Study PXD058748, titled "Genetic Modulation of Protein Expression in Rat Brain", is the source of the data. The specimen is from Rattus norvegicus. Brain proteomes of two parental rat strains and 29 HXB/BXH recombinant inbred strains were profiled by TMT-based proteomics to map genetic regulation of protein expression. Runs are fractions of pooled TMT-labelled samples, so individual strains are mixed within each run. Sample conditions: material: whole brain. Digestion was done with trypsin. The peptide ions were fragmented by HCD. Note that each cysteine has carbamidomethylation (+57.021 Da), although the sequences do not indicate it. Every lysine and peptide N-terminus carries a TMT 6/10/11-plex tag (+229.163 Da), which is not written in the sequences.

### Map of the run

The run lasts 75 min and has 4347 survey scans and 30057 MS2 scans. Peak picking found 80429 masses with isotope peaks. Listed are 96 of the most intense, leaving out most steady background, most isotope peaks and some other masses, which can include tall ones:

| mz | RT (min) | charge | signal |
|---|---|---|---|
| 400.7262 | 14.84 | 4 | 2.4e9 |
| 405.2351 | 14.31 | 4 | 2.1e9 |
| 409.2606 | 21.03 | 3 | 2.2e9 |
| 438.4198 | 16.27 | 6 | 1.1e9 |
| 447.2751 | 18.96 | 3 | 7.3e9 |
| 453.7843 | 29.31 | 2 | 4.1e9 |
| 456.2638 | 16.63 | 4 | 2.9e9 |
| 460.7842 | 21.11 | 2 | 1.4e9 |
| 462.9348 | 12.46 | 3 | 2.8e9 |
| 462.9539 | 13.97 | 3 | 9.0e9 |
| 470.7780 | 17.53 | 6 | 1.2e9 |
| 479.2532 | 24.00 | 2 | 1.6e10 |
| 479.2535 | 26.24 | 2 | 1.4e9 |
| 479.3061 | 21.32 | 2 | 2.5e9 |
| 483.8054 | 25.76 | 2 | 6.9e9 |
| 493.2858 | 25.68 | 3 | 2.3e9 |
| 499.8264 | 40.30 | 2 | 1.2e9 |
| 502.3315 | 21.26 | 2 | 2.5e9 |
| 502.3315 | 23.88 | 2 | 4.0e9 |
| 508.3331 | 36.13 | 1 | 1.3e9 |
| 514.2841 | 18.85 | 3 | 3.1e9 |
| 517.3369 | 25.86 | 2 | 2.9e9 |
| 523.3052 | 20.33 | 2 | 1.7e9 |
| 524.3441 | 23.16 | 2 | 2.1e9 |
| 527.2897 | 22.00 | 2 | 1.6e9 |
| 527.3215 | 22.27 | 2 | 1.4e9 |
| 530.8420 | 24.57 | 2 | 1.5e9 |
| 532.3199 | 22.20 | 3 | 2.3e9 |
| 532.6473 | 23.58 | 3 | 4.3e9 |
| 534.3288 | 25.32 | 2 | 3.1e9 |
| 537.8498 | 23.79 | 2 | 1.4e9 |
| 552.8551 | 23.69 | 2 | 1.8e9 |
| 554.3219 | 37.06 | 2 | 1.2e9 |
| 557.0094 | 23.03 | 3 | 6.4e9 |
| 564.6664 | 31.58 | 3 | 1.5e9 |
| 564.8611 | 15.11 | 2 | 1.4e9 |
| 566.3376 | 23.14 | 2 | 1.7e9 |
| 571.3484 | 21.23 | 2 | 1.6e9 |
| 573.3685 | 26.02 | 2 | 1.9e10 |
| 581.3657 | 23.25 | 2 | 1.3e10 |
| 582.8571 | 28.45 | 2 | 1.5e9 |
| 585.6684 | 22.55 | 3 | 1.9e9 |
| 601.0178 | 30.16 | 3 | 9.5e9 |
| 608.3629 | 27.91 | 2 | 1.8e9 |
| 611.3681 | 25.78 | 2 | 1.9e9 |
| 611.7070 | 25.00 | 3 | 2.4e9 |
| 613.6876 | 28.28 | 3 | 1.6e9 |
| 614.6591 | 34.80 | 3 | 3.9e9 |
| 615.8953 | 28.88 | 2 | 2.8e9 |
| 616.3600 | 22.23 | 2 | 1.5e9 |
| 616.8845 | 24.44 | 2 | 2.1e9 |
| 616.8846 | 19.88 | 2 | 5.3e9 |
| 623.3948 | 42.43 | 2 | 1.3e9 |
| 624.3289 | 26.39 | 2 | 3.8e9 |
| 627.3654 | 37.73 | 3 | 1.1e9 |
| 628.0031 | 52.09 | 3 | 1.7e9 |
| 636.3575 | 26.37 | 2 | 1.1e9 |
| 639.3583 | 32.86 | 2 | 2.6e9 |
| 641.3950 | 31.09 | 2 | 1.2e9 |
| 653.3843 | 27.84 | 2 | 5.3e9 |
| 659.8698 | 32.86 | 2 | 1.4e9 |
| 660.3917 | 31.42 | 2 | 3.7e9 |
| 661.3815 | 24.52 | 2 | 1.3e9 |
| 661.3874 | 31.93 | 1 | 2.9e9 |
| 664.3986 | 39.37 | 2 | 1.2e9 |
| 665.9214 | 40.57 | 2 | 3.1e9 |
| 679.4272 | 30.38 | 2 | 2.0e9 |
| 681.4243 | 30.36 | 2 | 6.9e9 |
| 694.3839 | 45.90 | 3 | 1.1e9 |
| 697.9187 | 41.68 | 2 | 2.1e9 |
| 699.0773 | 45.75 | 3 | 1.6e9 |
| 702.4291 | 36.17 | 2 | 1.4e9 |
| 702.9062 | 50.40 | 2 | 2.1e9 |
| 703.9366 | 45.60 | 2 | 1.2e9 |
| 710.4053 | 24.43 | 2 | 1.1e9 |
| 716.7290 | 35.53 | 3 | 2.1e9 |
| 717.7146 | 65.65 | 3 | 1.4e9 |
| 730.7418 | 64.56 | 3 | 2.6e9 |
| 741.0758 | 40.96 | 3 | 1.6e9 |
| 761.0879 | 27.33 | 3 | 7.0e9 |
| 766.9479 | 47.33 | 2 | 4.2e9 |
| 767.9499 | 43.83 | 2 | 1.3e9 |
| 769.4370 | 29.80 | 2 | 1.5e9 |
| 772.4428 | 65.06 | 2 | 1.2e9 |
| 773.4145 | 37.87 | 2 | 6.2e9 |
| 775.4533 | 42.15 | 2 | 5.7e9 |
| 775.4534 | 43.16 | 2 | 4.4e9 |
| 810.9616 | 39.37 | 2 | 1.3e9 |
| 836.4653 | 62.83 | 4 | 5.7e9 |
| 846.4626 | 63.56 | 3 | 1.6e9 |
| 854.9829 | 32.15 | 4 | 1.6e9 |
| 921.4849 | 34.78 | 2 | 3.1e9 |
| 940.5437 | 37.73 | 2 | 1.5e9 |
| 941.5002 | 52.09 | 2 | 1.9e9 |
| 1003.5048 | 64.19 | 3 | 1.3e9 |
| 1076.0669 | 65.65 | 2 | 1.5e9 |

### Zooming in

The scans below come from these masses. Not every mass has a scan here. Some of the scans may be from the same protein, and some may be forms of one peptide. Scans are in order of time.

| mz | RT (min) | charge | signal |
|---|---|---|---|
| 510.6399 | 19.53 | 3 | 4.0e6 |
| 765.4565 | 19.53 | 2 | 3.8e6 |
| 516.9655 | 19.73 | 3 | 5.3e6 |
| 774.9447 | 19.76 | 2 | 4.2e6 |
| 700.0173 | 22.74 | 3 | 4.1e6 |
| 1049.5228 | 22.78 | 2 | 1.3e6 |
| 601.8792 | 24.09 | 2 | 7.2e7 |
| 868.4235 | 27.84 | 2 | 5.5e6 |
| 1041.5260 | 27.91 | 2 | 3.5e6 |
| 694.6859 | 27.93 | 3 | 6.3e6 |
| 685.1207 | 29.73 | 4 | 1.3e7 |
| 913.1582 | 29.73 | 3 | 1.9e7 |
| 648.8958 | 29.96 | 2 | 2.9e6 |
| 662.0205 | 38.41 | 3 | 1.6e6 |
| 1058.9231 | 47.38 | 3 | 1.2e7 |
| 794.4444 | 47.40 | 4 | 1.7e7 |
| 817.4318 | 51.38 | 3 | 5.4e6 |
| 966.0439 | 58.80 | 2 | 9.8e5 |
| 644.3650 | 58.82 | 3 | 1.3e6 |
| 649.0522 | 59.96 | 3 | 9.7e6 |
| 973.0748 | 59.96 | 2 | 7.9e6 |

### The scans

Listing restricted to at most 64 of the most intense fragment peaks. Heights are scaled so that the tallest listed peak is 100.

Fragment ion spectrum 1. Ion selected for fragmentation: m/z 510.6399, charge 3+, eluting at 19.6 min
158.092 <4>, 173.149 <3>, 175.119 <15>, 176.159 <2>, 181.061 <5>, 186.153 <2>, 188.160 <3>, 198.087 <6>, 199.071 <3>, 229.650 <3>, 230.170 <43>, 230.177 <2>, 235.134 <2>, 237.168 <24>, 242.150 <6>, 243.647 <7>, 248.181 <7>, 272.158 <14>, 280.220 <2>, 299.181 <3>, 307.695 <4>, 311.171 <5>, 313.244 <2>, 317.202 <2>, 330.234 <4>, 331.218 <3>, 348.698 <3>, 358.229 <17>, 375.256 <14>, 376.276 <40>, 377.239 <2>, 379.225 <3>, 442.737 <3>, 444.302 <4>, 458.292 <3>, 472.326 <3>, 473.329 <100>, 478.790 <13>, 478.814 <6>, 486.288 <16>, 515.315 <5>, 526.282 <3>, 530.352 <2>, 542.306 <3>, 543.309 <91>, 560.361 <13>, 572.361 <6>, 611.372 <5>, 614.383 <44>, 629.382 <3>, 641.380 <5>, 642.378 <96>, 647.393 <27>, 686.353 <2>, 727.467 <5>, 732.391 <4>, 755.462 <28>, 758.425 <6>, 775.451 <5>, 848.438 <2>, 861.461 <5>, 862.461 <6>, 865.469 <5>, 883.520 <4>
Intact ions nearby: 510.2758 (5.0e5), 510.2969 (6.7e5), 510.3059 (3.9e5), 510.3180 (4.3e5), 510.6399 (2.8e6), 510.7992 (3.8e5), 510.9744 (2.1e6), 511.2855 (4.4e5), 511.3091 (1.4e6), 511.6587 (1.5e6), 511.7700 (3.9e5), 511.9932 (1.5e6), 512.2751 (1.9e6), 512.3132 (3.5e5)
Best match: QQGVLQSSPK, high
Peak labels:
158.092 <4> unknown, 173.149 <3> unknown, 175.119 <15> unknown, 176.159 <2> unknown, 181.061 <5> unknown, 186.153 <2> unknown, 188.160 <3> unknown, 198.087 <6> unknown, 199.071 <3> unknown, 229.650 <3> unknown, 230.170 <43> tag ion, 230.177 <2> unknown, 235.134 <2> unknown, 237.168 <24> y2²⁺, 242.150 <6> LQ internal, 243.647 <7> unknown, 248.181 <7> unknown, 272.158 <14> unknown, 280.220 <2> unknown, 299.181 <3> unknown, 307.695 <4> unknown, 311.171 <5> unknown, 313.244 <2> unknown, 317.202 <2> unknown, 330.234 <4> a1, 331.218 <3> unknown, 348.698 <3> unknown, 358.229 <17> b1, 375.256 <14> unknown, 376.276 <40> y1, 377.239 <2> unknown, 379.225 <3> y5-H2O²⁺, 442.737 <3> unknown, 444.302 <4> unknown, 458.292 <3> a2, 472.326 <3> unknown, 473.329 <100> y2, 478.790 <13> unknown, 478.814 <6> unknown, 486.288 <16> b2, 515.315 <5> a3, 526.282 <3> b3-NH3, 530.352 <2> unknown, 542.306 <3> unknown, 543.309 <91> b3, 560.361 <13> y3, 572.361 <6> unknown, 611.372 <5> unknown, 614.383 <44> a4, 629.382 <3> y4-H2O, 641.380 <5> unknown, 642.378 <96> b4, 647.393 <27> y4, 686.353 <2> unknown, 727.467 <5> a5, 732.391 <4> unknown, 755.462 <28> b5, 758.425 <6> y5-NH3, 775.451 <5> y5, 848.438 <2> unknown, 861.461 <5> unknown, 862.461 <6> unknown, 865.469 <5> unknown, 883.520 <4> b6

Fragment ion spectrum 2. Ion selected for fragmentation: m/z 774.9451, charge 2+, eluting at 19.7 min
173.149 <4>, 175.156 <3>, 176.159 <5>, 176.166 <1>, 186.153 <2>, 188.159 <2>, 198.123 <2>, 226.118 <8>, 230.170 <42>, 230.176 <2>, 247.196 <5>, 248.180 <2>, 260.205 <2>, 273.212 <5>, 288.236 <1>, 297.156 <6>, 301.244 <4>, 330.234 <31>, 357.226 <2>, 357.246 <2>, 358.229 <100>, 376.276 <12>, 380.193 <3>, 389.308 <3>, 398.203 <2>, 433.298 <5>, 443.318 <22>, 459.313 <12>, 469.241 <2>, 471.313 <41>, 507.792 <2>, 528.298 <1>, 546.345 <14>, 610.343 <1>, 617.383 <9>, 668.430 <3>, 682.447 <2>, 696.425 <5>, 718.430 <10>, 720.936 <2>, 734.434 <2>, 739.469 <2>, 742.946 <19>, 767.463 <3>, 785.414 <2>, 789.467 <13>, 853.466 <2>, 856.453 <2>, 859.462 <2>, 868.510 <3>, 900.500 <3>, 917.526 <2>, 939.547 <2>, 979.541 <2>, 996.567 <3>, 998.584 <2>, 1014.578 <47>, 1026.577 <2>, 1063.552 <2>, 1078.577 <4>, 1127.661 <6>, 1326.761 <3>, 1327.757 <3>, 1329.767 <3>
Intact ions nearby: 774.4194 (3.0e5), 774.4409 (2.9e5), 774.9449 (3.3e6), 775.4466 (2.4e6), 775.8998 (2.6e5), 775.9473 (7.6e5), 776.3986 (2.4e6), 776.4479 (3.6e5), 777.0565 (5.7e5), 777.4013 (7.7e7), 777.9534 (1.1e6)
Best match: QIPQATASM[+15.9949]K, high
Peak labels:
173.149 <4> unknown, 175.156 <3> unknown, 176.159 <5> unknown, 176.166 <1> unknown, 186.153 <2> unknown, 188.159 <2> unknown, 198.123 <2> PQ-CO internal, 226.118 <8> PQ internal, 230.170 <42> tag ion, 230.176 <2> unknown, 247.196 <5> unknown, 248.180 <2> unknown, 260.205 <2> unknown, 273.212 <5> unknown, 288.236 <1> unknown, 297.156 <6> PQA internal, 301.244 <4> unknown, 330.234 <31> a1, 357.226 <2> unknown, 357.246 <2> unknown, 358.229 <100> b1, 376.276 <12> y1, 380.193 <3> unknown, 389.308 <3> unknown, 398.203 <2> PQAT internal, 433.298 <5> unknown, 443.318 <22> a2, 459.313 <12> y2-CH4SO, 469.241 <2> PQATA internal, 471.313 <41> b2, 507.792 <2> unknown, 528.298 <1> unknown, 546.345 <14> y3-CH4SO, 610.343 <1> y3, 617.383 <9> y4-CH4SO, 668.430 <3> a4, 682.447 <2> unknown, 696.425 <5> b4, 718.430 <10> y5-CH4SO, 720.936 <2> unknown, 734.434 <2> unknown, 739.469 <2> a5, 742.946 <19> precursor-CH4SO²⁺, 767.463 <3> b5, 785.414 <2> unknown, 789.467 <13> y6-CH4SO, 853.466 <2> y6, 856.453 <2> unknown, 859.462 <2> unknown, 868.510 <3> b6, 900.500 <3> unknown, 917.526 <2> y7-CH4SO, 939.547 <2> b7, 979.541 <2> unknown, 996.567 <3> unknown, 998.584 <2> a8, 1014.578 <47> y8-CH4SO, 1026.577 <2> b8, 1063.552 <2> unknown, 1078.577 <4> y8, 1127.661 <6> y9-CH4SO, 1326.761 <3> unknown, 1327.757 <3> unknown, 1329.767 <3> unknown

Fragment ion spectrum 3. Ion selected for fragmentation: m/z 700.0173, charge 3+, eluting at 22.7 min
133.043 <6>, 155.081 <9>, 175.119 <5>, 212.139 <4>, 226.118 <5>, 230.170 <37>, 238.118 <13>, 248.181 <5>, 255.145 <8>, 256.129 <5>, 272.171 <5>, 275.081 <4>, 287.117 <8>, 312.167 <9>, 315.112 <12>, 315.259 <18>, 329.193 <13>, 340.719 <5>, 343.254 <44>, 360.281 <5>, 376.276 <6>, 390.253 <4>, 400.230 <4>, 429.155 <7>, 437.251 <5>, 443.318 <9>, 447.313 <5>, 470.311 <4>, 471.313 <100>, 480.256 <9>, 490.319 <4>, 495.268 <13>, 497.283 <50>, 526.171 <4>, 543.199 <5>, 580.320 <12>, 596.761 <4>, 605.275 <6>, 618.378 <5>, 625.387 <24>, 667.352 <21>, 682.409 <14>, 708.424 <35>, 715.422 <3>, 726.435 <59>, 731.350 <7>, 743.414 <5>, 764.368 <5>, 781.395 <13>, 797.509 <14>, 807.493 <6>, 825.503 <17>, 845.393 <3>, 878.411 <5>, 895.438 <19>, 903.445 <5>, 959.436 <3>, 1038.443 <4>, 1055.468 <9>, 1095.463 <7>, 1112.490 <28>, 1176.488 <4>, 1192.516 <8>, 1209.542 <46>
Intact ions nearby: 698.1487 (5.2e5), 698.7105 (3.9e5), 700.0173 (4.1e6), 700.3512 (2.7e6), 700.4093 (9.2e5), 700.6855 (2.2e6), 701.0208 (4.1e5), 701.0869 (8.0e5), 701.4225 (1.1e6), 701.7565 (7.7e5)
Best match: IQPGTVPGCNNSM[+15.9949]PAGPR, high
Peak labels:
133.043 <6> immonium C(cam), 155.081 <9> PG internal, 175.119 <5> y1, 212.139 <4> unknown, 226.118 <5> QP internal, 230.170 <37> tag ion, 238.118 <13> PGT-H2O internal, 248.181 <5> unknown, 255.145 <8> y2-NH3, 256.129 <5> PGT internal, 272.171 <5> y2, 275.081 <4> CN internal, 287.117 <8> unknown, 312.167 <9> y3-NH3, 315.112 <12> PGC internal, 315.259 <18> a1, 329.193 <13> y3, 340.719 <5> unknown, 343.254 <44> b1, 360.281 <5> unknown, 376.276 <6> unknown, 390.253 <4> unknown, 400.230 <4> y4, 429.155 <7> PGCN internal, 437.251 <5> unknown, 443.318 <9> a2, 447.313 <5> unknown, 470.311 <4> unknown, 471.313 <100> b2, 480.256 <9> y5-NH3, 490.319 <4> unknown, 495.268 <13> unknown, 497.283 <50> y5, 526.171 <4> unknown, 543.199 <5> PGCNN internal, 580.320 <12> y6-CH4SO, 596.761 <4> unknown, 605.275 <6> unknown, 618.378 <5> unknown, 625.387 <24> b4, 667.352 <21> y7-CH4SO, 682.409 <14> unknown, 708.424 <35> b5-H2O, 715.422 <3> unknown, 726.435 <59> b5, 731.350 <7> y7, 743.414 <5> unknown, 764.368 <5> unknown, 781.395 <13> y8-CH4SO, 797.509 <14> a6, 807.493 <6> b6-H2O, 825.503 <17> b6, 845.393 <3> y8, 878.411 <5> unknown, 895.438 <19> y9-CH4SO, 903.445 <5> unknown, 959.436 <3> y9, 1038.443 <4> unknown, 1055.468 <9> y10-CH4SO, 1095.463 <7> unknown, 1112.490 <28> y11-CH4SO, 1176.488 <4> y11, 1192.516 <8> unknown, 1209.542 <46> y12-CH4SO

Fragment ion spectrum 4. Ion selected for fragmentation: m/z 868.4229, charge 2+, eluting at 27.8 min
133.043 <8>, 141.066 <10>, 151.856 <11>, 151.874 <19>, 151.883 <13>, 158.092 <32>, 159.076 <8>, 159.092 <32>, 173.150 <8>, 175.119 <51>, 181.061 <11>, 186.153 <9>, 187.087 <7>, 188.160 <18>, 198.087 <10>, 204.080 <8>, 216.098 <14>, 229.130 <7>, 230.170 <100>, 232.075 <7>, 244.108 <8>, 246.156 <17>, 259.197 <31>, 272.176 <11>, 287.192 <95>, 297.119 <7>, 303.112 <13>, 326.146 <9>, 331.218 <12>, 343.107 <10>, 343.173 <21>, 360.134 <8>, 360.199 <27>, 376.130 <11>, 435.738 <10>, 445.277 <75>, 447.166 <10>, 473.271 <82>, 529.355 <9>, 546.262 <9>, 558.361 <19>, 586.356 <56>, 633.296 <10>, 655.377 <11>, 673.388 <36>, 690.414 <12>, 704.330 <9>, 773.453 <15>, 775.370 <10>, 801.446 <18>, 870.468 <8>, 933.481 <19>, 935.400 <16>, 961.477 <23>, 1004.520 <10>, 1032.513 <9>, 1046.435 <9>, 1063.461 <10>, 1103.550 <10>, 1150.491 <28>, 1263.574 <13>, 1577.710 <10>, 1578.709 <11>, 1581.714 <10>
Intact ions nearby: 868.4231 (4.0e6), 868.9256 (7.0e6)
Best match: GWLSQCAASGENAR, high
Peak labels:
133.043 <8> immonium C(cam), 141.066 <10> AS-H2O internal, 151.856 <11> unknown, 151.874 <19> unknown, 151.883 <13> unknown, 158.092 <32> y1-NH3, 159.076 <8> AS internal, 159.092 <32> immonium W, 173.150 <8> unknown, 175.119 <51> y1, 181.061 <11> unknown, 186.153 <9> unknown, 187.087 <7> unknown, 188.160 <18> unknown, 198.087 <10> SQ-H2O internal, 204.080 <8> CA-CO internal, 216.098 <14> SQ internal, 229.130 <7> y2-NH3, 230.170 <100> tag ion, 232.075 <7> CA internal, 244.108 <8> unknown, 246.156 <17> y2, 259.197 <31> a1, 272.176 <11> unknown, 287.192 <95> b1, 297.119 <7> unknown, 303.112 <13> CAA internal, 326.146 <9> unknown, 331.218 <12> unknown, 343.107 <10> unknown, 343.173 <21> y3-NH3, 360.134 <8> QCA internal, 360.199 <27> y3, 376.130 <11> SQC internal, 435.738 <10> unknown, 445.277 <75> a2, 447.166 <10> SQCA internal, 473.271 <82> b2, 529.355 <9> unknown, 546.262 <9> y5, 558.361 <19> a3, 586.356 <56> b3, 633.296 <10> y6, 655.377 <11> b4-H2O, 673.388 <36> b4, 690.414 <12> unknown, 704.330 <9> y7, 773.453 <15> a5, 775.370 <10> y8, 801.446 <18> b5, 870.468 <8> unknown, 933.481 <19> a6, 935.400 <16> y9, 961.477 <23> b6, 1004.520 <10> a7, 1032.513 <9> b7, 1046.435 <9> y10-NH3, 1063.461 <10> y10, 1103.550 <10> b8, 1150.491 <28> y11, 1263.574 <13> y12, 1577.710 <10> unknown, 1578.709 <11> unknown, 1581.714 <10> unknown

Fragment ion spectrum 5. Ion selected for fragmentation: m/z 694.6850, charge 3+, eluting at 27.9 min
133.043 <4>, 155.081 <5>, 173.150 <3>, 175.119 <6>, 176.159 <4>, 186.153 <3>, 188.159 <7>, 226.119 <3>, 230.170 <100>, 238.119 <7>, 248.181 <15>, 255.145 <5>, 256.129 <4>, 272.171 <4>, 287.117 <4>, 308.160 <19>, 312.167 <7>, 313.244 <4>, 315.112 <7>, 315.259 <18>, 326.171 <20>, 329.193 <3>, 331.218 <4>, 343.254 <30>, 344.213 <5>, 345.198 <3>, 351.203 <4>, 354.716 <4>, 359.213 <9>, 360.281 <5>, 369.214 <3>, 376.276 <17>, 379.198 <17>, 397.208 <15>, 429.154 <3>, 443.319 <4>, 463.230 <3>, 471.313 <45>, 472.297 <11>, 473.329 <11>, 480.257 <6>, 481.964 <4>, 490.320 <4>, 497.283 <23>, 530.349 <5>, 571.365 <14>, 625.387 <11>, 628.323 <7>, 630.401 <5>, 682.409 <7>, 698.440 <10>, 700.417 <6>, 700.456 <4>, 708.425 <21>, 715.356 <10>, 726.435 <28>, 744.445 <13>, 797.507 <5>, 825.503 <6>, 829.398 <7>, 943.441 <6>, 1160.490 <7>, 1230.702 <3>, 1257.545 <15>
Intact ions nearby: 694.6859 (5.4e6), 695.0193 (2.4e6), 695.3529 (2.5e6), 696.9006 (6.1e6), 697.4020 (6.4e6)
Against scan 3, this peptide measures about 16.00 Da lighter. Shared peaks include scan 3's b2, b4, b5, b6, y1, y2, y3 and y5. Moved by the same mass: scan 3's y7 to 715.356, y8 to 829.398, y9 to 943.441, y11 to 1160.490.
Best match: IQPGTVPGCNNSMPAGPR, high
Peak labels:
133.043 <4> immonium C(cam), 155.081 <5> PG internal, 173.150 <3> unknown, 175.119 <6> y1, 176.159 <4> unknown, 186.153 <3> unknown, 188.159 <7> unknown, 226.119 <3> QP internal, 230.170 <100> tag ion, 238.119 <7> PGT-H2O internal, 248.181 <15> unknown, 255.145 <5> y2-NH3, 256.129 <4> PGT internal, 272.171 <4> y2, 287.117 <4> unknown, 308.160 <19> unknown, 312.167 <7> y3-NH3, 313.244 <4> unknown, 315.112 <7> PGC internal, 315.259 <18> a1, 326.171 <20> unknown, 329.193 <3> y3, 331.218 <4> unknown, 343.254 <30> b1, 344.213 <5> unknown, 345.198 <3> unknown, 351.203 <4> unknown, 354.716 <4> unknown, 359.213 <9> unknown, 360.281 <5> unknown, 369.214 <3> unknown, 376.276 <17> unknown, 379.198 <17> unknown, 397.208 <15> unknown, 429.154 <3> PGCN internal, 443.319 <4> a2, 463.230 <3> unknown, 471.313 <45> b2, 472.297 <11> unknown, 473.329 <11> unknown, 480.257 <6> y5-NH3, 481.964 <4> unknown, 490.320 <4> unknown, 497.283 <23> y5, 530.349 <5> unknown, 571.365 <14> unknown, 625.387 <11> b4, 628.323 <7> y6, 630.401 <5> unknown, 682.409 <7> unknown, 698.440 <10> a5, 700.417 <6> unknown, 700.456 <4> unknown, 708.425 <21> b5-H2O, 715.356 <10> y7, 726.435 <28> b5, 744.445 <13> unknown, 797.507 <5> a6, 825.503 <6> b6, 829.398 <7> y8, 943.441 <6> y9, 1160.490 <7> y11, 1230.702 <3> unknown, 1257.545 <15> y12

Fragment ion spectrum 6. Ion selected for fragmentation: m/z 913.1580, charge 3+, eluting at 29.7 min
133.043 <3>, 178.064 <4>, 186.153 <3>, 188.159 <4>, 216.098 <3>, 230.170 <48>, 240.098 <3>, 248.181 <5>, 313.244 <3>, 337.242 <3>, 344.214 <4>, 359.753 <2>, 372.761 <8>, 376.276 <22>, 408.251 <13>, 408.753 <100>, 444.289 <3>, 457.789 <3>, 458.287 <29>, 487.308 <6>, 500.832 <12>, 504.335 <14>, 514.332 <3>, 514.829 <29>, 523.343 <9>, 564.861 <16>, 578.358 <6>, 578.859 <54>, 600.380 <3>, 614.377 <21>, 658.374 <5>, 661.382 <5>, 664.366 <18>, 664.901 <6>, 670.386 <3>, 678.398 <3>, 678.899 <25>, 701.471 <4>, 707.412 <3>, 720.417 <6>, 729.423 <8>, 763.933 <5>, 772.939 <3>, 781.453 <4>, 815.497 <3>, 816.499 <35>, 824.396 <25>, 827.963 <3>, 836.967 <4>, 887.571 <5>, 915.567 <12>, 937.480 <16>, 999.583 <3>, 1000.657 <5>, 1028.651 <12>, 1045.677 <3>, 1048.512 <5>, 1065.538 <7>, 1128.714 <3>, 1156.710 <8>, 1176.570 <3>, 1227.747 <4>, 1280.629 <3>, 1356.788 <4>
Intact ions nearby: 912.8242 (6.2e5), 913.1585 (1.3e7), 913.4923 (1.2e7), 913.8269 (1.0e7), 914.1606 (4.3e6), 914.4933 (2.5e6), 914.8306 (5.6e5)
Best match: NKDVLQAETSQQLCCQK, high
Peak labels:
133.043 <3> immonium C(cam), 178.064 <4> unknown, 186.153 <3> unknown, 188.159 <4> unknown, 216.098 <3> SQ internal, 230.170 <48> tag ion, 240.098 <3> unknown, 248.181 <5> unknown, 313.244 <3> unknown, 337.242 <3> unknown, 344.214 <4> b1, 359.753 <2> unknown, 372.761 <8> unknown, 376.276 <22> y1, 408.251 <13> unknown, 408.753 <100> b3²⁺, 444.289 <3> unknown, 457.789 <3> unknown, 458.287 <29> b4²⁺, 487.308 <6> y2-NH3, 500.832 <12> unknown, 504.335 <14> y2, 514.332 <3> unknown, 514.829 <29> b5²⁺, 523.343 <9> unknown, 564.861 <16> unknown, 578.358 <6> unknown, 578.859 <54> b6²⁺, 600.380 <3> unknown, 614.377 <21> b7²⁺, 658.374 <5> unknown, 661.382 <5> unknown, 664.366 <18> y3, 664.901 <6> unknown, 670.386 <3> b8-NH3²⁺, 678.398 <3> unknown, 678.899 <25> b8²⁺, 701.471 <4> b2, 707.412 <3> unknown, 720.417 <6> b9-H2O²⁺, 729.423 <8> b9²⁺, 763.933 <5> b10-H2O²⁺, 772.939 <3> b10²⁺, 781.453 <4> unknown, 815.497 <3> unknown, 816.499 <35> b3, 824.396 <25> y4, 827.963 <3> b11-H2O²⁺, 836.967 <4> b11²⁺, 887.571 <5> a4, 915.567 <12> b4, 937.480 <16> y5, 999.583 <3> unknown, 1000.657 <5> a5, 1028.651 <12> b5, 1045.677 <3> unknown, 1048.512 <5> y6-NH3, 1065.538 <7> y6, 1128.714 <3> a6, 1156.710 <8> b6, 1176.570 <3> y7-NH3, 1227.747 <4> b7, 1280.629 <3> y8, 1356.788 <4> b8

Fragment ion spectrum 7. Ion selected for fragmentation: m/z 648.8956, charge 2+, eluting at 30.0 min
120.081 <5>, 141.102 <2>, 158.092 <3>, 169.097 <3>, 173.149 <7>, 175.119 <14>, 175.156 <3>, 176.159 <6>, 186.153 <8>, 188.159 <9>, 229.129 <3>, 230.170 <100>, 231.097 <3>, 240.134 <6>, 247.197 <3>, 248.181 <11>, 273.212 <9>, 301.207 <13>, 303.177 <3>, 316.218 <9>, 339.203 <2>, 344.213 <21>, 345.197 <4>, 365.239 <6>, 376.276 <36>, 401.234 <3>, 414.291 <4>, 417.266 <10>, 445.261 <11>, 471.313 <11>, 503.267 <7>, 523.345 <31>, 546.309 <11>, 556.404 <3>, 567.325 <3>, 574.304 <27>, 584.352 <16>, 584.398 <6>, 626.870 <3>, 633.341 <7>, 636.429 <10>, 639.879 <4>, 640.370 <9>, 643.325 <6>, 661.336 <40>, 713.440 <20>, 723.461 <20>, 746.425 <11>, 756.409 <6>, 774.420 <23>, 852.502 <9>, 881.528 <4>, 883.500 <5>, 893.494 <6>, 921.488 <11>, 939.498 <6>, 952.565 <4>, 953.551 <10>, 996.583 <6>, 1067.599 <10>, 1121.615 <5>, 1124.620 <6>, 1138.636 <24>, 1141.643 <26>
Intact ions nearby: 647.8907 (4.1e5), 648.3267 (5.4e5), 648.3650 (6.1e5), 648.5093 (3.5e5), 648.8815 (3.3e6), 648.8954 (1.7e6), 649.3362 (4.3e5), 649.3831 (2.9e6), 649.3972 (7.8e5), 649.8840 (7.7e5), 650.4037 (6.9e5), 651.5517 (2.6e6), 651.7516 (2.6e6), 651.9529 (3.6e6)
Best match: ALGIEPAAVAR, high
Peak labels:
120.081 <5> unknown, 141.102 <2> unknown, 158.092 <3> y1-NH3, 169.097 <3> unknown, 173.149 <7> unknown, 175.119 <14> y1, 175.156 <3> unknown, 176.159 <6> unknown, 186.153 <8> unknown, 188.159 <9> unknown, 229.129 <3> y2-NH3, 230.170 <100> tag ion, 231.097 <3> unknown, 240.134 <6> unknown, 247.197 <3> unknown, 248.181 <11> unknown, 273.212 <9> a1, 301.207 <13> b1, 303.177 <3> unknown, 316.218 <9> unknown, 339.203 <2> unknown, 344.213 <21> unknown, 345.197 <4> unknown, 365.239 <6> unknown, 376.276 <36> unknown, 401.234 <3> unknown, 414.291 <4> b2, 417.266 <10> unknown, 445.261 <11> unknown, 471.313 <11> b3, 503.267 <7> unknown, 523.345 <31> unknown, 546.309 <11> unknown, 556.404 <3> a4, 567.325 <3> y6-NH3, 574.304 <27> unknown, 584.352 <16> y6, 584.398 <6> b4, 626.870 <3> unknown, 633.341 <7> unknown, 636.429 <10> unknown, 639.879 <4> unknown, 640.370 <9> unknown, 643.325 <6> unknown, 661.336 <40> unknown, 713.440 <20> b5, 723.461 <20> unknown, 746.425 <11> unknown, 756.409 <6> unknown, 774.420 <23> unknown, 852.502 <9> unknown, 881.528 <4> b7, 883.500 <5> y9, 893.494 <6> unknown, 921.488 <11> unknown, 939.498 <6> unknown, 952.565 <4> b8, 953.551 <10> unknown, 996.583 <6> y10, 1067.599 <10> unknown, 1121.615 <5> unknown, 1124.620 <6> unknown, 1138.636 <24> unknown, 1141.643 <26> unknown

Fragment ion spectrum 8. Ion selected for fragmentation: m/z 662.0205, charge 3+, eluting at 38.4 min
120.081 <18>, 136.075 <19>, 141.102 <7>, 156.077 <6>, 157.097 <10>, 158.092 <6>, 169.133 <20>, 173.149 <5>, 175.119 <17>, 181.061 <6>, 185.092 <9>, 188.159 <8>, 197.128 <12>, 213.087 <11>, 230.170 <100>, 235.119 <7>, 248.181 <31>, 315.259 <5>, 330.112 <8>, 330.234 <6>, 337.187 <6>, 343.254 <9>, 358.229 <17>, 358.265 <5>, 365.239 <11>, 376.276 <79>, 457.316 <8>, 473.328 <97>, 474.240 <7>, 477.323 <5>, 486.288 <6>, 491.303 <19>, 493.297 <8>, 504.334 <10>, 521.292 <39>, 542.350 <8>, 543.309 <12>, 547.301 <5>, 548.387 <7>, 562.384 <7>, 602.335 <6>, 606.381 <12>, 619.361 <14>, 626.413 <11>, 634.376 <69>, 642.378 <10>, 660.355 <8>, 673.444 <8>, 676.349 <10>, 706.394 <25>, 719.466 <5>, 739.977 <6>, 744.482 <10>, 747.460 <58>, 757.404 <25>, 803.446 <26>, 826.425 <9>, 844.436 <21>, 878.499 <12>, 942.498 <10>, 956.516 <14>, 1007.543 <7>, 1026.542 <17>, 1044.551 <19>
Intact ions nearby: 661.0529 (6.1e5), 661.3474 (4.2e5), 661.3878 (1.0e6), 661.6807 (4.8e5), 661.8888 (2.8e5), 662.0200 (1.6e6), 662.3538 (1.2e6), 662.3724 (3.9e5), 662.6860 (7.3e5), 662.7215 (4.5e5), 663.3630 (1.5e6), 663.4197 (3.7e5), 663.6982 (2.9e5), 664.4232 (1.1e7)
Best match: GAYLLMESSPSQDK, high
Peak labels:
120.081 <18> unknown, 136.075 <19> immonium Y, 141.102 <7> unknown, 156.077 <6> unknown, 157.097 <10> unknown, 158.092 <6> unknown, 169.133 <20> unknown, 173.149 <5> unknown, 175.119 <17> unknown, 181.061 <6> unknown, 185.092 <9> unknown, 188.159 <8> unknown, 197.128 <12> unknown, 213.087 <11> unknown, 230.170 <100> tag ion, 235.119 <7> unknown, 248.181 <31> unknown, 315.259 <5> unknown, 330.112 <8> unknown, 330.234 <6> a2, 337.187 <6> unknown, 343.254 <9> unknown, 358.229 <17> b2, 358.265 <5> y1-H2O, 365.239 <11> unknown, 376.276 <79> y1, 457.316 <8> unknown, 473.328 <97> unknown, 474.240 <7> unknown, 477.323 <5> unknown, 486.288 <6> unknown, 491.303 <19> y2, 493.297 <8> a3, 504.334 <10> unknown, 521.292 <39> b3, 542.350 <8> unknown, 543.309 <12> unknown, 547.301 <5> unknown, 548.387 <7> unknown, 562.384 <7> unknown, 602.335 <6> y3-NH3, 606.381 <12> a4, 619.361 <14> y3, 626.413 <11> unknown, 634.376 <69> b4, 642.378 <10> unknown, 660.355 <8> unknown, 673.444 <8> unknown, 676.349 <10> unknown, 706.394 <25> y4, 719.466 <5> a5, 739.977 <6> unknown, 744.482 <10> unknown, 747.460 <58> b5, 757.404 <25> unknown, 803.446 <26> y5, 826.425 <9> unknown, 844.436 <21> unknown, 878.499 <12> b6, 942.498 <10> unknown, 956.516 <14> unknown, 1007.543 <7> b7, 1026.542 <17> unknown, 1044.551 <19> unknown

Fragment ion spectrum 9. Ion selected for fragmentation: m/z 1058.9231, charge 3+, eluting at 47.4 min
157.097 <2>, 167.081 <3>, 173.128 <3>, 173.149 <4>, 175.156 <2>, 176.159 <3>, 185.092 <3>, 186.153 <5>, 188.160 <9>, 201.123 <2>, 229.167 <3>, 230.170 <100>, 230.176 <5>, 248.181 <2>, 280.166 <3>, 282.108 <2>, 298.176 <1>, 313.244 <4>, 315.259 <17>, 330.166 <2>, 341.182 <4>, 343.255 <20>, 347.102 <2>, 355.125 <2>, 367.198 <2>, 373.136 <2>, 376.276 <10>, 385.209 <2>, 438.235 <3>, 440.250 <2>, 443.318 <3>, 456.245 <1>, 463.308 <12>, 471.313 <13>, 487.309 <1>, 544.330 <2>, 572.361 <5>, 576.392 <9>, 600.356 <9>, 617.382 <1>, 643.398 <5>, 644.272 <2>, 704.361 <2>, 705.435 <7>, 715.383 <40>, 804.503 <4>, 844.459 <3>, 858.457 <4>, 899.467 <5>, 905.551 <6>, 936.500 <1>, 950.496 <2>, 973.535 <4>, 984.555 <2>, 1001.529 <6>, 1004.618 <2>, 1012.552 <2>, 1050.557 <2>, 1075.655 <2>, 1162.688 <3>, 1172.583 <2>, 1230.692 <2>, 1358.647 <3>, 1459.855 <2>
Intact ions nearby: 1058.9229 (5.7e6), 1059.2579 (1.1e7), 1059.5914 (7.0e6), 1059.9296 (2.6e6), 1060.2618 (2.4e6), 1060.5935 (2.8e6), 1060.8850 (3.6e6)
Best match: IQEDPSLCGEKPSISAVTVELSK, high
Peak labels:
157.097 <2> PS-CO internal, 167.081 <3> PS-H2O internal, 173.128 <3> SL-CO internal, 173.149 <4> unknown, 175.156 <2> unknown, 176.159 <3> unknown, 185.092 <3> PS internal, 186.153 <5> unknown, 188.160 <9> unknown, 201.123 <2> SL internal, 229.167 <3> unknown, 230.170 <100> tag ion, 230.176 <5> unknown, 248.181 <2> unknown, 280.166 <3> PSL-H2O internal, 282.108 <2> unknown, 298.176 <1> PSL internal, 313.244 <4> unknown, 315.259 <17> a1, 330.166 <2> TVE internal, 341.182 <4> unknown, 343.255 <20> b1, 347.102 <2> CGE internal, 355.125 <2> QED-H2O internal, 367.198 <2> unknown, 373.136 <2> QED internal, 376.276 <10> y1, 385.209 <2> PSIS internal, 438.235 <3> unknown, 440.250 <2> unknown, 443.318 <3> a2, 456.245 <1> PSISA internal, 463.308 <12> y2, 471.313 <13> b2, 487.309 <1> EK internal, 544.330 <2> GEK internal, 572.361 <5> a3, 576.392 <9> y3, 600.356 <9> b3, 617.382 <1> unknown, 643.398 <5> unknown, 644.272 <2> PSLCGE internal, 704.361 <2> CGEK internal, 705.435 <7> y4, 715.383 <40> b4, 804.503 <4> y5, 844.459 <3> unknown, 858.457 <4> b11²⁺, 899.467 <5> b6, 905.551 <6> y6, 936.500 <1> unknown, 950.496 <2> b13²⁺, 973.535 <4> unknown, 984.555 <2> a7, 1001.529 <6> unknown, 1004.618 <2> y7, 1012.552 <2> b7, 1050.557 <2> b15²⁺, 1075.655 <2> y8, 1162.688 <3> y9, 1172.583 <2> b8, 1230.692 <2> y19²⁺, 1358.647 <3> b10, 1459.855 <2> y12

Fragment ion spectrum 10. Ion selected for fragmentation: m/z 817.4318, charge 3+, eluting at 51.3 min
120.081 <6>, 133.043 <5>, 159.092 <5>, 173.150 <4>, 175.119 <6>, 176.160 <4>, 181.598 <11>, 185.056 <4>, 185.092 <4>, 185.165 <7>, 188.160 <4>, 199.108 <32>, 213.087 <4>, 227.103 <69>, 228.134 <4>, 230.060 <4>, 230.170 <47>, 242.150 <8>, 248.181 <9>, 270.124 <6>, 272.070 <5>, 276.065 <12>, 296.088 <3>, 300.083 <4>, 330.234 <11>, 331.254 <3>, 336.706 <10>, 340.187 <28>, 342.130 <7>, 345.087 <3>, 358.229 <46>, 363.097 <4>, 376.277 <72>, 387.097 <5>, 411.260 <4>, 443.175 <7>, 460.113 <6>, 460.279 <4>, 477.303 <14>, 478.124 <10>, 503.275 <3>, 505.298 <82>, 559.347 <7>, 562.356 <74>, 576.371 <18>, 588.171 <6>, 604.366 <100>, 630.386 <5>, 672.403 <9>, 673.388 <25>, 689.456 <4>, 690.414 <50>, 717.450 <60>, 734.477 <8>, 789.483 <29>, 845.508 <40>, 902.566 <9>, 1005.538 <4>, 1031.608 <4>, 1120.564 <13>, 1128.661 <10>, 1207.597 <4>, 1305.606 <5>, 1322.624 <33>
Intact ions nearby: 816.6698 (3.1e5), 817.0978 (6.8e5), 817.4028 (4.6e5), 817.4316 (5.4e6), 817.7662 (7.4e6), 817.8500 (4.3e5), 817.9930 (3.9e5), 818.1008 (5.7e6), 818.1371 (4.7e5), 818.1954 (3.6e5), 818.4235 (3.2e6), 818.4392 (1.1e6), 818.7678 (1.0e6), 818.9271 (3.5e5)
Best match: QFVLQCDSDPELVQWK, high
Peak labels:
120.081 <6> immonium F, 133.043 <5> immonium C(cam), 159.092 <5> immonium W, 173.150 <4> unknown, 175.119 <6> unknown, 176.160 <4> unknown, 181.598 <11> unknown, 185.056 <4> unknown, 185.092 <4> DP-CO internal, 185.165 <7> unknown, 188.160 <4> unknown, 199.108 <32> PE-CO internal, 213.087 <4> DP internal, 227.103 <69> PE internal, 228.134 <4> VQ internal, 230.060 <4> unknown, 230.170 <47> tag ion, 242.150 <8> LQ internal, 248.181 <9> unknown, 270.124 <6> unknown, 272.070 <5> unknown, 276.065 <12> CD internal, 296.088 <3> unknown, 300.083 <4> unknown, 330.234 <11> a1, 331.254 <3> unknown, 336.706 <10> unknown, 340.187 <28> PEL internal, 342.130 <7> DPE internal, 345.087 <3> CDS-H2O internal, 358.229 <46> b1, 363.097 <4> CDS internal, 376.277 <72> y1, 387.097 <5> unknown, 411.260 <4> unknown, 443.175 <7> unknown, 460.113 <6> unknown, 460.279 <4> unknown, 477.303 <14> a2, 478.124 <10> CDSD internal, 503.275 <3> unknown, 505.298 <82> b2, 559.347 <7> unknown, 562.356 <74> y2, 576.371 <18> a3, 588.171 <6> unknown, 604.366 <100> b3, 630.386 <5> unknown, 672.403 <9> y3-H2O, 673.388 <25> y3-NH3, 689.456 <4> a4, 690.414 <50> y3, 717.450 <60> b4, 734.477 <8> unknown, 789.483 <29> y4, 845.508 <40> b5, 902.566 <9> y5, 1005.538 <4> b6, 1031.608 <4> y6, 1120.564 <13> b7, 1128.661 <10> y7, 1207.597 <4> b8, 1305.606 <5> b9-NH3, 1322.624 <33> b9

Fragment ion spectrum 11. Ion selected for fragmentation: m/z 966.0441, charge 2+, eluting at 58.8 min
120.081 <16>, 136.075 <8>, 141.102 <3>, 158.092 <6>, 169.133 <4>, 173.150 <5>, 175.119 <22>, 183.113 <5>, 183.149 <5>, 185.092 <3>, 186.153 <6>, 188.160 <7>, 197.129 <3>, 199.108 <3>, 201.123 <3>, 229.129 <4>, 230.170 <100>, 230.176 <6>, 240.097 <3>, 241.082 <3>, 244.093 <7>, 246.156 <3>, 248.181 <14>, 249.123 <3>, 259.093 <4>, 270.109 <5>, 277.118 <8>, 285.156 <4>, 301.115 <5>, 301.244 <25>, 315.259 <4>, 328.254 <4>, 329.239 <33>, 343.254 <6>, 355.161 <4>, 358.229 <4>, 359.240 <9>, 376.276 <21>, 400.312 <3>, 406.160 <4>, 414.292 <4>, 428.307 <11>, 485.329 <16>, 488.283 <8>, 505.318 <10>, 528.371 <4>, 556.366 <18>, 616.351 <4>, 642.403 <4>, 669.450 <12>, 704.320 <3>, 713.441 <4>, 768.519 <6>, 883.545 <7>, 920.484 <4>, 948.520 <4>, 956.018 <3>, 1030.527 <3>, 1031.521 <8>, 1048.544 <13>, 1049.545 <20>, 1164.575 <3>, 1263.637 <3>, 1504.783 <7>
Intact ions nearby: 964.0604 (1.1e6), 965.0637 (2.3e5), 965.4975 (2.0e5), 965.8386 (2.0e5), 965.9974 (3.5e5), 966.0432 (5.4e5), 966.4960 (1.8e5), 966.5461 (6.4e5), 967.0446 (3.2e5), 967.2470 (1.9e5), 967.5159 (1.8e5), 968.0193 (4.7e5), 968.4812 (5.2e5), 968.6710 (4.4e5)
Best match: VVGALVDQGVFEELAR, high
Peak labels:
120.081 <16> immonium F, 136.075 <8> unknown, 141.102 <3> unknown, 158.092 <6> y1-NH3, 169.133 <4> unknown, 173.150 <5> unknown, 175.119 <22> y1, 183.113 <5> unknown, 183.149 <5> unknown, 185.092 <3> unknown, 186.153 <6> unknown, 188.160 <7> unknown, 197.129 <3> unknown, 199.108 <3> unknown, 201.123 <3> unknown, 229.129 <4> y2-NH3, 230.170 <100> tag ion, 230.176 <6> unknown, 240.097 <3> unknown, 241.082 <3> EE-H2O internal, 244.093 <7> DQ internal, 246.156 <3> y2, 248.181 <14> unknown, 249.123 <3> FE-CO internal, 259.093 <4> EE internal, 270.109 <5> unknown, 277.118 <8> FE internal, 285.156 <4> QGV internal, 301.115 <5> DQG internal, 301.244 <25> a1, 315.259 <4> unknown, 328.254 <4> unknown, 329.239 <33> b1, 343.254 <6> unknown, 355.161 <4> unknown, 358.229 <4> unknown, 359.240 <9> y3, 376.276 <21> unknown, 400.312 <3> a2, 406.160 <4> FEE internal, 414.292 <4> unknown, 428.307 <11> b2, 485.329 <16> b3, 488.283 <8> y4, 505.318 <10> unknown, 528.371 <4> a4, 556.366 <18> b4, 616.351 <4> unknown, 642.403 <4> unknown, 669.450 <12> b5, 704.320 <3> unknown, 713.441 <4> unknown, 768.519 <6> b6, 883.545 <7> b7, 920.484 <4> y8, 948.520 <4> unknown, 956.018 <3> unknown, 1030.527 <3> y9-H2O, 1031.521 <8> y9-NH3, 1048.544 <13> y9, 1049.545 <20> unknown, 1164.575 <3> unknown, 1263.637 <3> unknown, 1504.783 <7> unknown

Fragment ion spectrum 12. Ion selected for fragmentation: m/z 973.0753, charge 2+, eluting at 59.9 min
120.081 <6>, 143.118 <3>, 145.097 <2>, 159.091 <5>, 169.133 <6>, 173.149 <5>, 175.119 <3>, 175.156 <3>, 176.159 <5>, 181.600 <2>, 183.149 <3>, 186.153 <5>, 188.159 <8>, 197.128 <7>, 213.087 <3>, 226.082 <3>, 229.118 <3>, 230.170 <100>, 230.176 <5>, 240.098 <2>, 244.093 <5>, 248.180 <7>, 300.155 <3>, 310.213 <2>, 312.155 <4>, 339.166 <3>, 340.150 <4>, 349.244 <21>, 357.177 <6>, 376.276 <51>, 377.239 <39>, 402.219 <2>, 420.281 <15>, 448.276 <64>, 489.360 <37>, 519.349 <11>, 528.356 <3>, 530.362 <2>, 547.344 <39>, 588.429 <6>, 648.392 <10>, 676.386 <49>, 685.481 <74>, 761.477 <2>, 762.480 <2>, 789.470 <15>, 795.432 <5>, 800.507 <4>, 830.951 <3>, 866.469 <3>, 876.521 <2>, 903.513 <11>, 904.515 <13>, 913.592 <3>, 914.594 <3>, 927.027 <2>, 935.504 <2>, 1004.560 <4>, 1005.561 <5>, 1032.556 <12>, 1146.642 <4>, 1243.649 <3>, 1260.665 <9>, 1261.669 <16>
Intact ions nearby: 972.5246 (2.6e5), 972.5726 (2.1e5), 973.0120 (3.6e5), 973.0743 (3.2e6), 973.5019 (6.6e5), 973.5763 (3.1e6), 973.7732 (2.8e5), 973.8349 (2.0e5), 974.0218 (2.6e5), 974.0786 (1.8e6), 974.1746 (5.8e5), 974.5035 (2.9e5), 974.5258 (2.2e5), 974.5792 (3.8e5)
Best match: FAVELNELDPVLK, high
Peak labels:
120.081 <6> immonium F, 143.118 <3> unknown, 145.097 <2> unknown, 159.091 <5> unknown, 169.133 <6> PV-CO internal, 173.149 <5> unknown, 175.119 <3> unknown, 175.156 <3> unknown, 176.159 <5> unknown, 181.600 <2> unknown, 183.149 <3> unknown, 186.153 <5> unknown, 188.159 <8> unknown, 197.128 <7> PV internal, 213.087 <3> DP internal, 226.082 <3> NE-H2O internal, 229.118 <3> VE internal, 230.170 <100> tag ion, 230.176 <5> unknown, 240.098 <2> unknown, 244.093 <5> NE internal, 248.180 <7> unknown, 300.155 <3> AVE internal, 310.213 <2> PVL internal, 312.155 <4> DPV internal, 339.166 <3> ELN-H2O internal, 340.150 <4> unknown, 349.244 <21> a1, 357.177 <6> ELN internal, 376.276 <51> y1, 377.239 <39> b1, 402.219 <2> unknown, 420.281 <15> a2, 448.276 <64> b2, 489.360 <37> y2, 519.349 <11> a3, 528.356 <3> unknown, 530.362 <2> unknown, 547.344 <39> b3, 588.429 <6> y3, 648.392 <10> a4, 676.386 <49> b4, 685.481 <74> y4, 761.477 <2> a5, 762.480 <2> unknown, 789.470 <15> b5, 795.432 <5> unknown, 800.507 <4> y5, 830.951 <3> unknown, 866.469 <3> unknown, 876.521 <2> unknown, 903.513 <11> b6, 904.515 <13> unknown, 913.592 <3> y6, 914.594 <3> y6 13C, 927.027 <2> unknown, 935.504 <2> unknown, 1004.560 <4> a7, 1005.561 <5> unknown, 1032.556 <12> b7, 1146.642 <4> unknown, 1243.649 <3> b9-NH3, 1260.665 <9> b9, 1261.669 <16> unknown

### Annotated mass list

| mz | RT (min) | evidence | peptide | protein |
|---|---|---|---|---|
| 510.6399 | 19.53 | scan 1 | QQGVLQSSPK | Plppr4 |
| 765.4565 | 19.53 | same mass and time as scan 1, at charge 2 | QQGVLQSSPK | Plppr4 |
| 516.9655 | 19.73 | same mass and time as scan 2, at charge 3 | QIPQATASM[+15.9949]K | Phgdh |
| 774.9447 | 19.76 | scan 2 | QIPQATASM[+15.9949]K | Phgdh |
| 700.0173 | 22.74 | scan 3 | IQPGTVPGCNNSM[+15.9949]PAGPR | Plppr4 |
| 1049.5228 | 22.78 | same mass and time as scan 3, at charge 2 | IQPGTVPGCNNSM[+15.9949]PAGPR | Plppr4 |
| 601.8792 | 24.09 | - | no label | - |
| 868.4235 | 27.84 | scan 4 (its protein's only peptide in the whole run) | GWLSQCAASGENAR | Akap1 (rests on one peptide) |
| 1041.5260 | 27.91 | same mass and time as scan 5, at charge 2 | IQPGTVPGCNNSMPAGPR | Plppr4 |
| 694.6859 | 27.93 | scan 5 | IQPGTVPGCNNSMPAGPR | Plppr4 |
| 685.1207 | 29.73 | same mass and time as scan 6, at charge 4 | NKDVLQAETSQQLCCQK | Snx6 |
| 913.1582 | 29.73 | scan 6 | NKDVLQAETSQQLCCQK | Snx6 |
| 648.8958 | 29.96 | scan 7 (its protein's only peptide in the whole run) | ALGIEPAAVAR | Irgq (rests on one peptide) |
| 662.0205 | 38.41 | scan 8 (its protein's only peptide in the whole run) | GAYLLMESSPSQDK | Mgll (rests on one peptide) |
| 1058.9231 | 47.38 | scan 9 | IQEDPSLCGEKPSISAVTVELSK | Commd9 |
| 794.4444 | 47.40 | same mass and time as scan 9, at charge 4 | IQEDPSLCGEKPSISAVTVELSK | Commd9 |
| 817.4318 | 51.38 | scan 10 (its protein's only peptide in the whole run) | QFVLQCDSDPELVQWK | Grk2 (rests on one peptide) |
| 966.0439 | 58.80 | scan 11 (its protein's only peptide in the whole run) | VVGALVDQGVFEELAR | a variant or close relative of Tbc1d9b (rests on one peptide) |
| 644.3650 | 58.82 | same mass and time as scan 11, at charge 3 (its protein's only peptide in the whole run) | VVGALVDQGVFEELAR | a variant or close relative of Tbc1d9b (rests on one peptide) |
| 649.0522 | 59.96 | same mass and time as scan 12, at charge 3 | FAVELNELDPVLK | Osbpl6 |
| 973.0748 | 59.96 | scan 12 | FAVELNELDPVLK | Osbpl6 |

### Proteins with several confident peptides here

- Scans 1, 3 and 5: 2 peptides of Phospholipid phosphatase-related protein type 4 (Plppr4, Q7TMB7). These scans cover residues 506-523 and 587-596 of its 766 residues.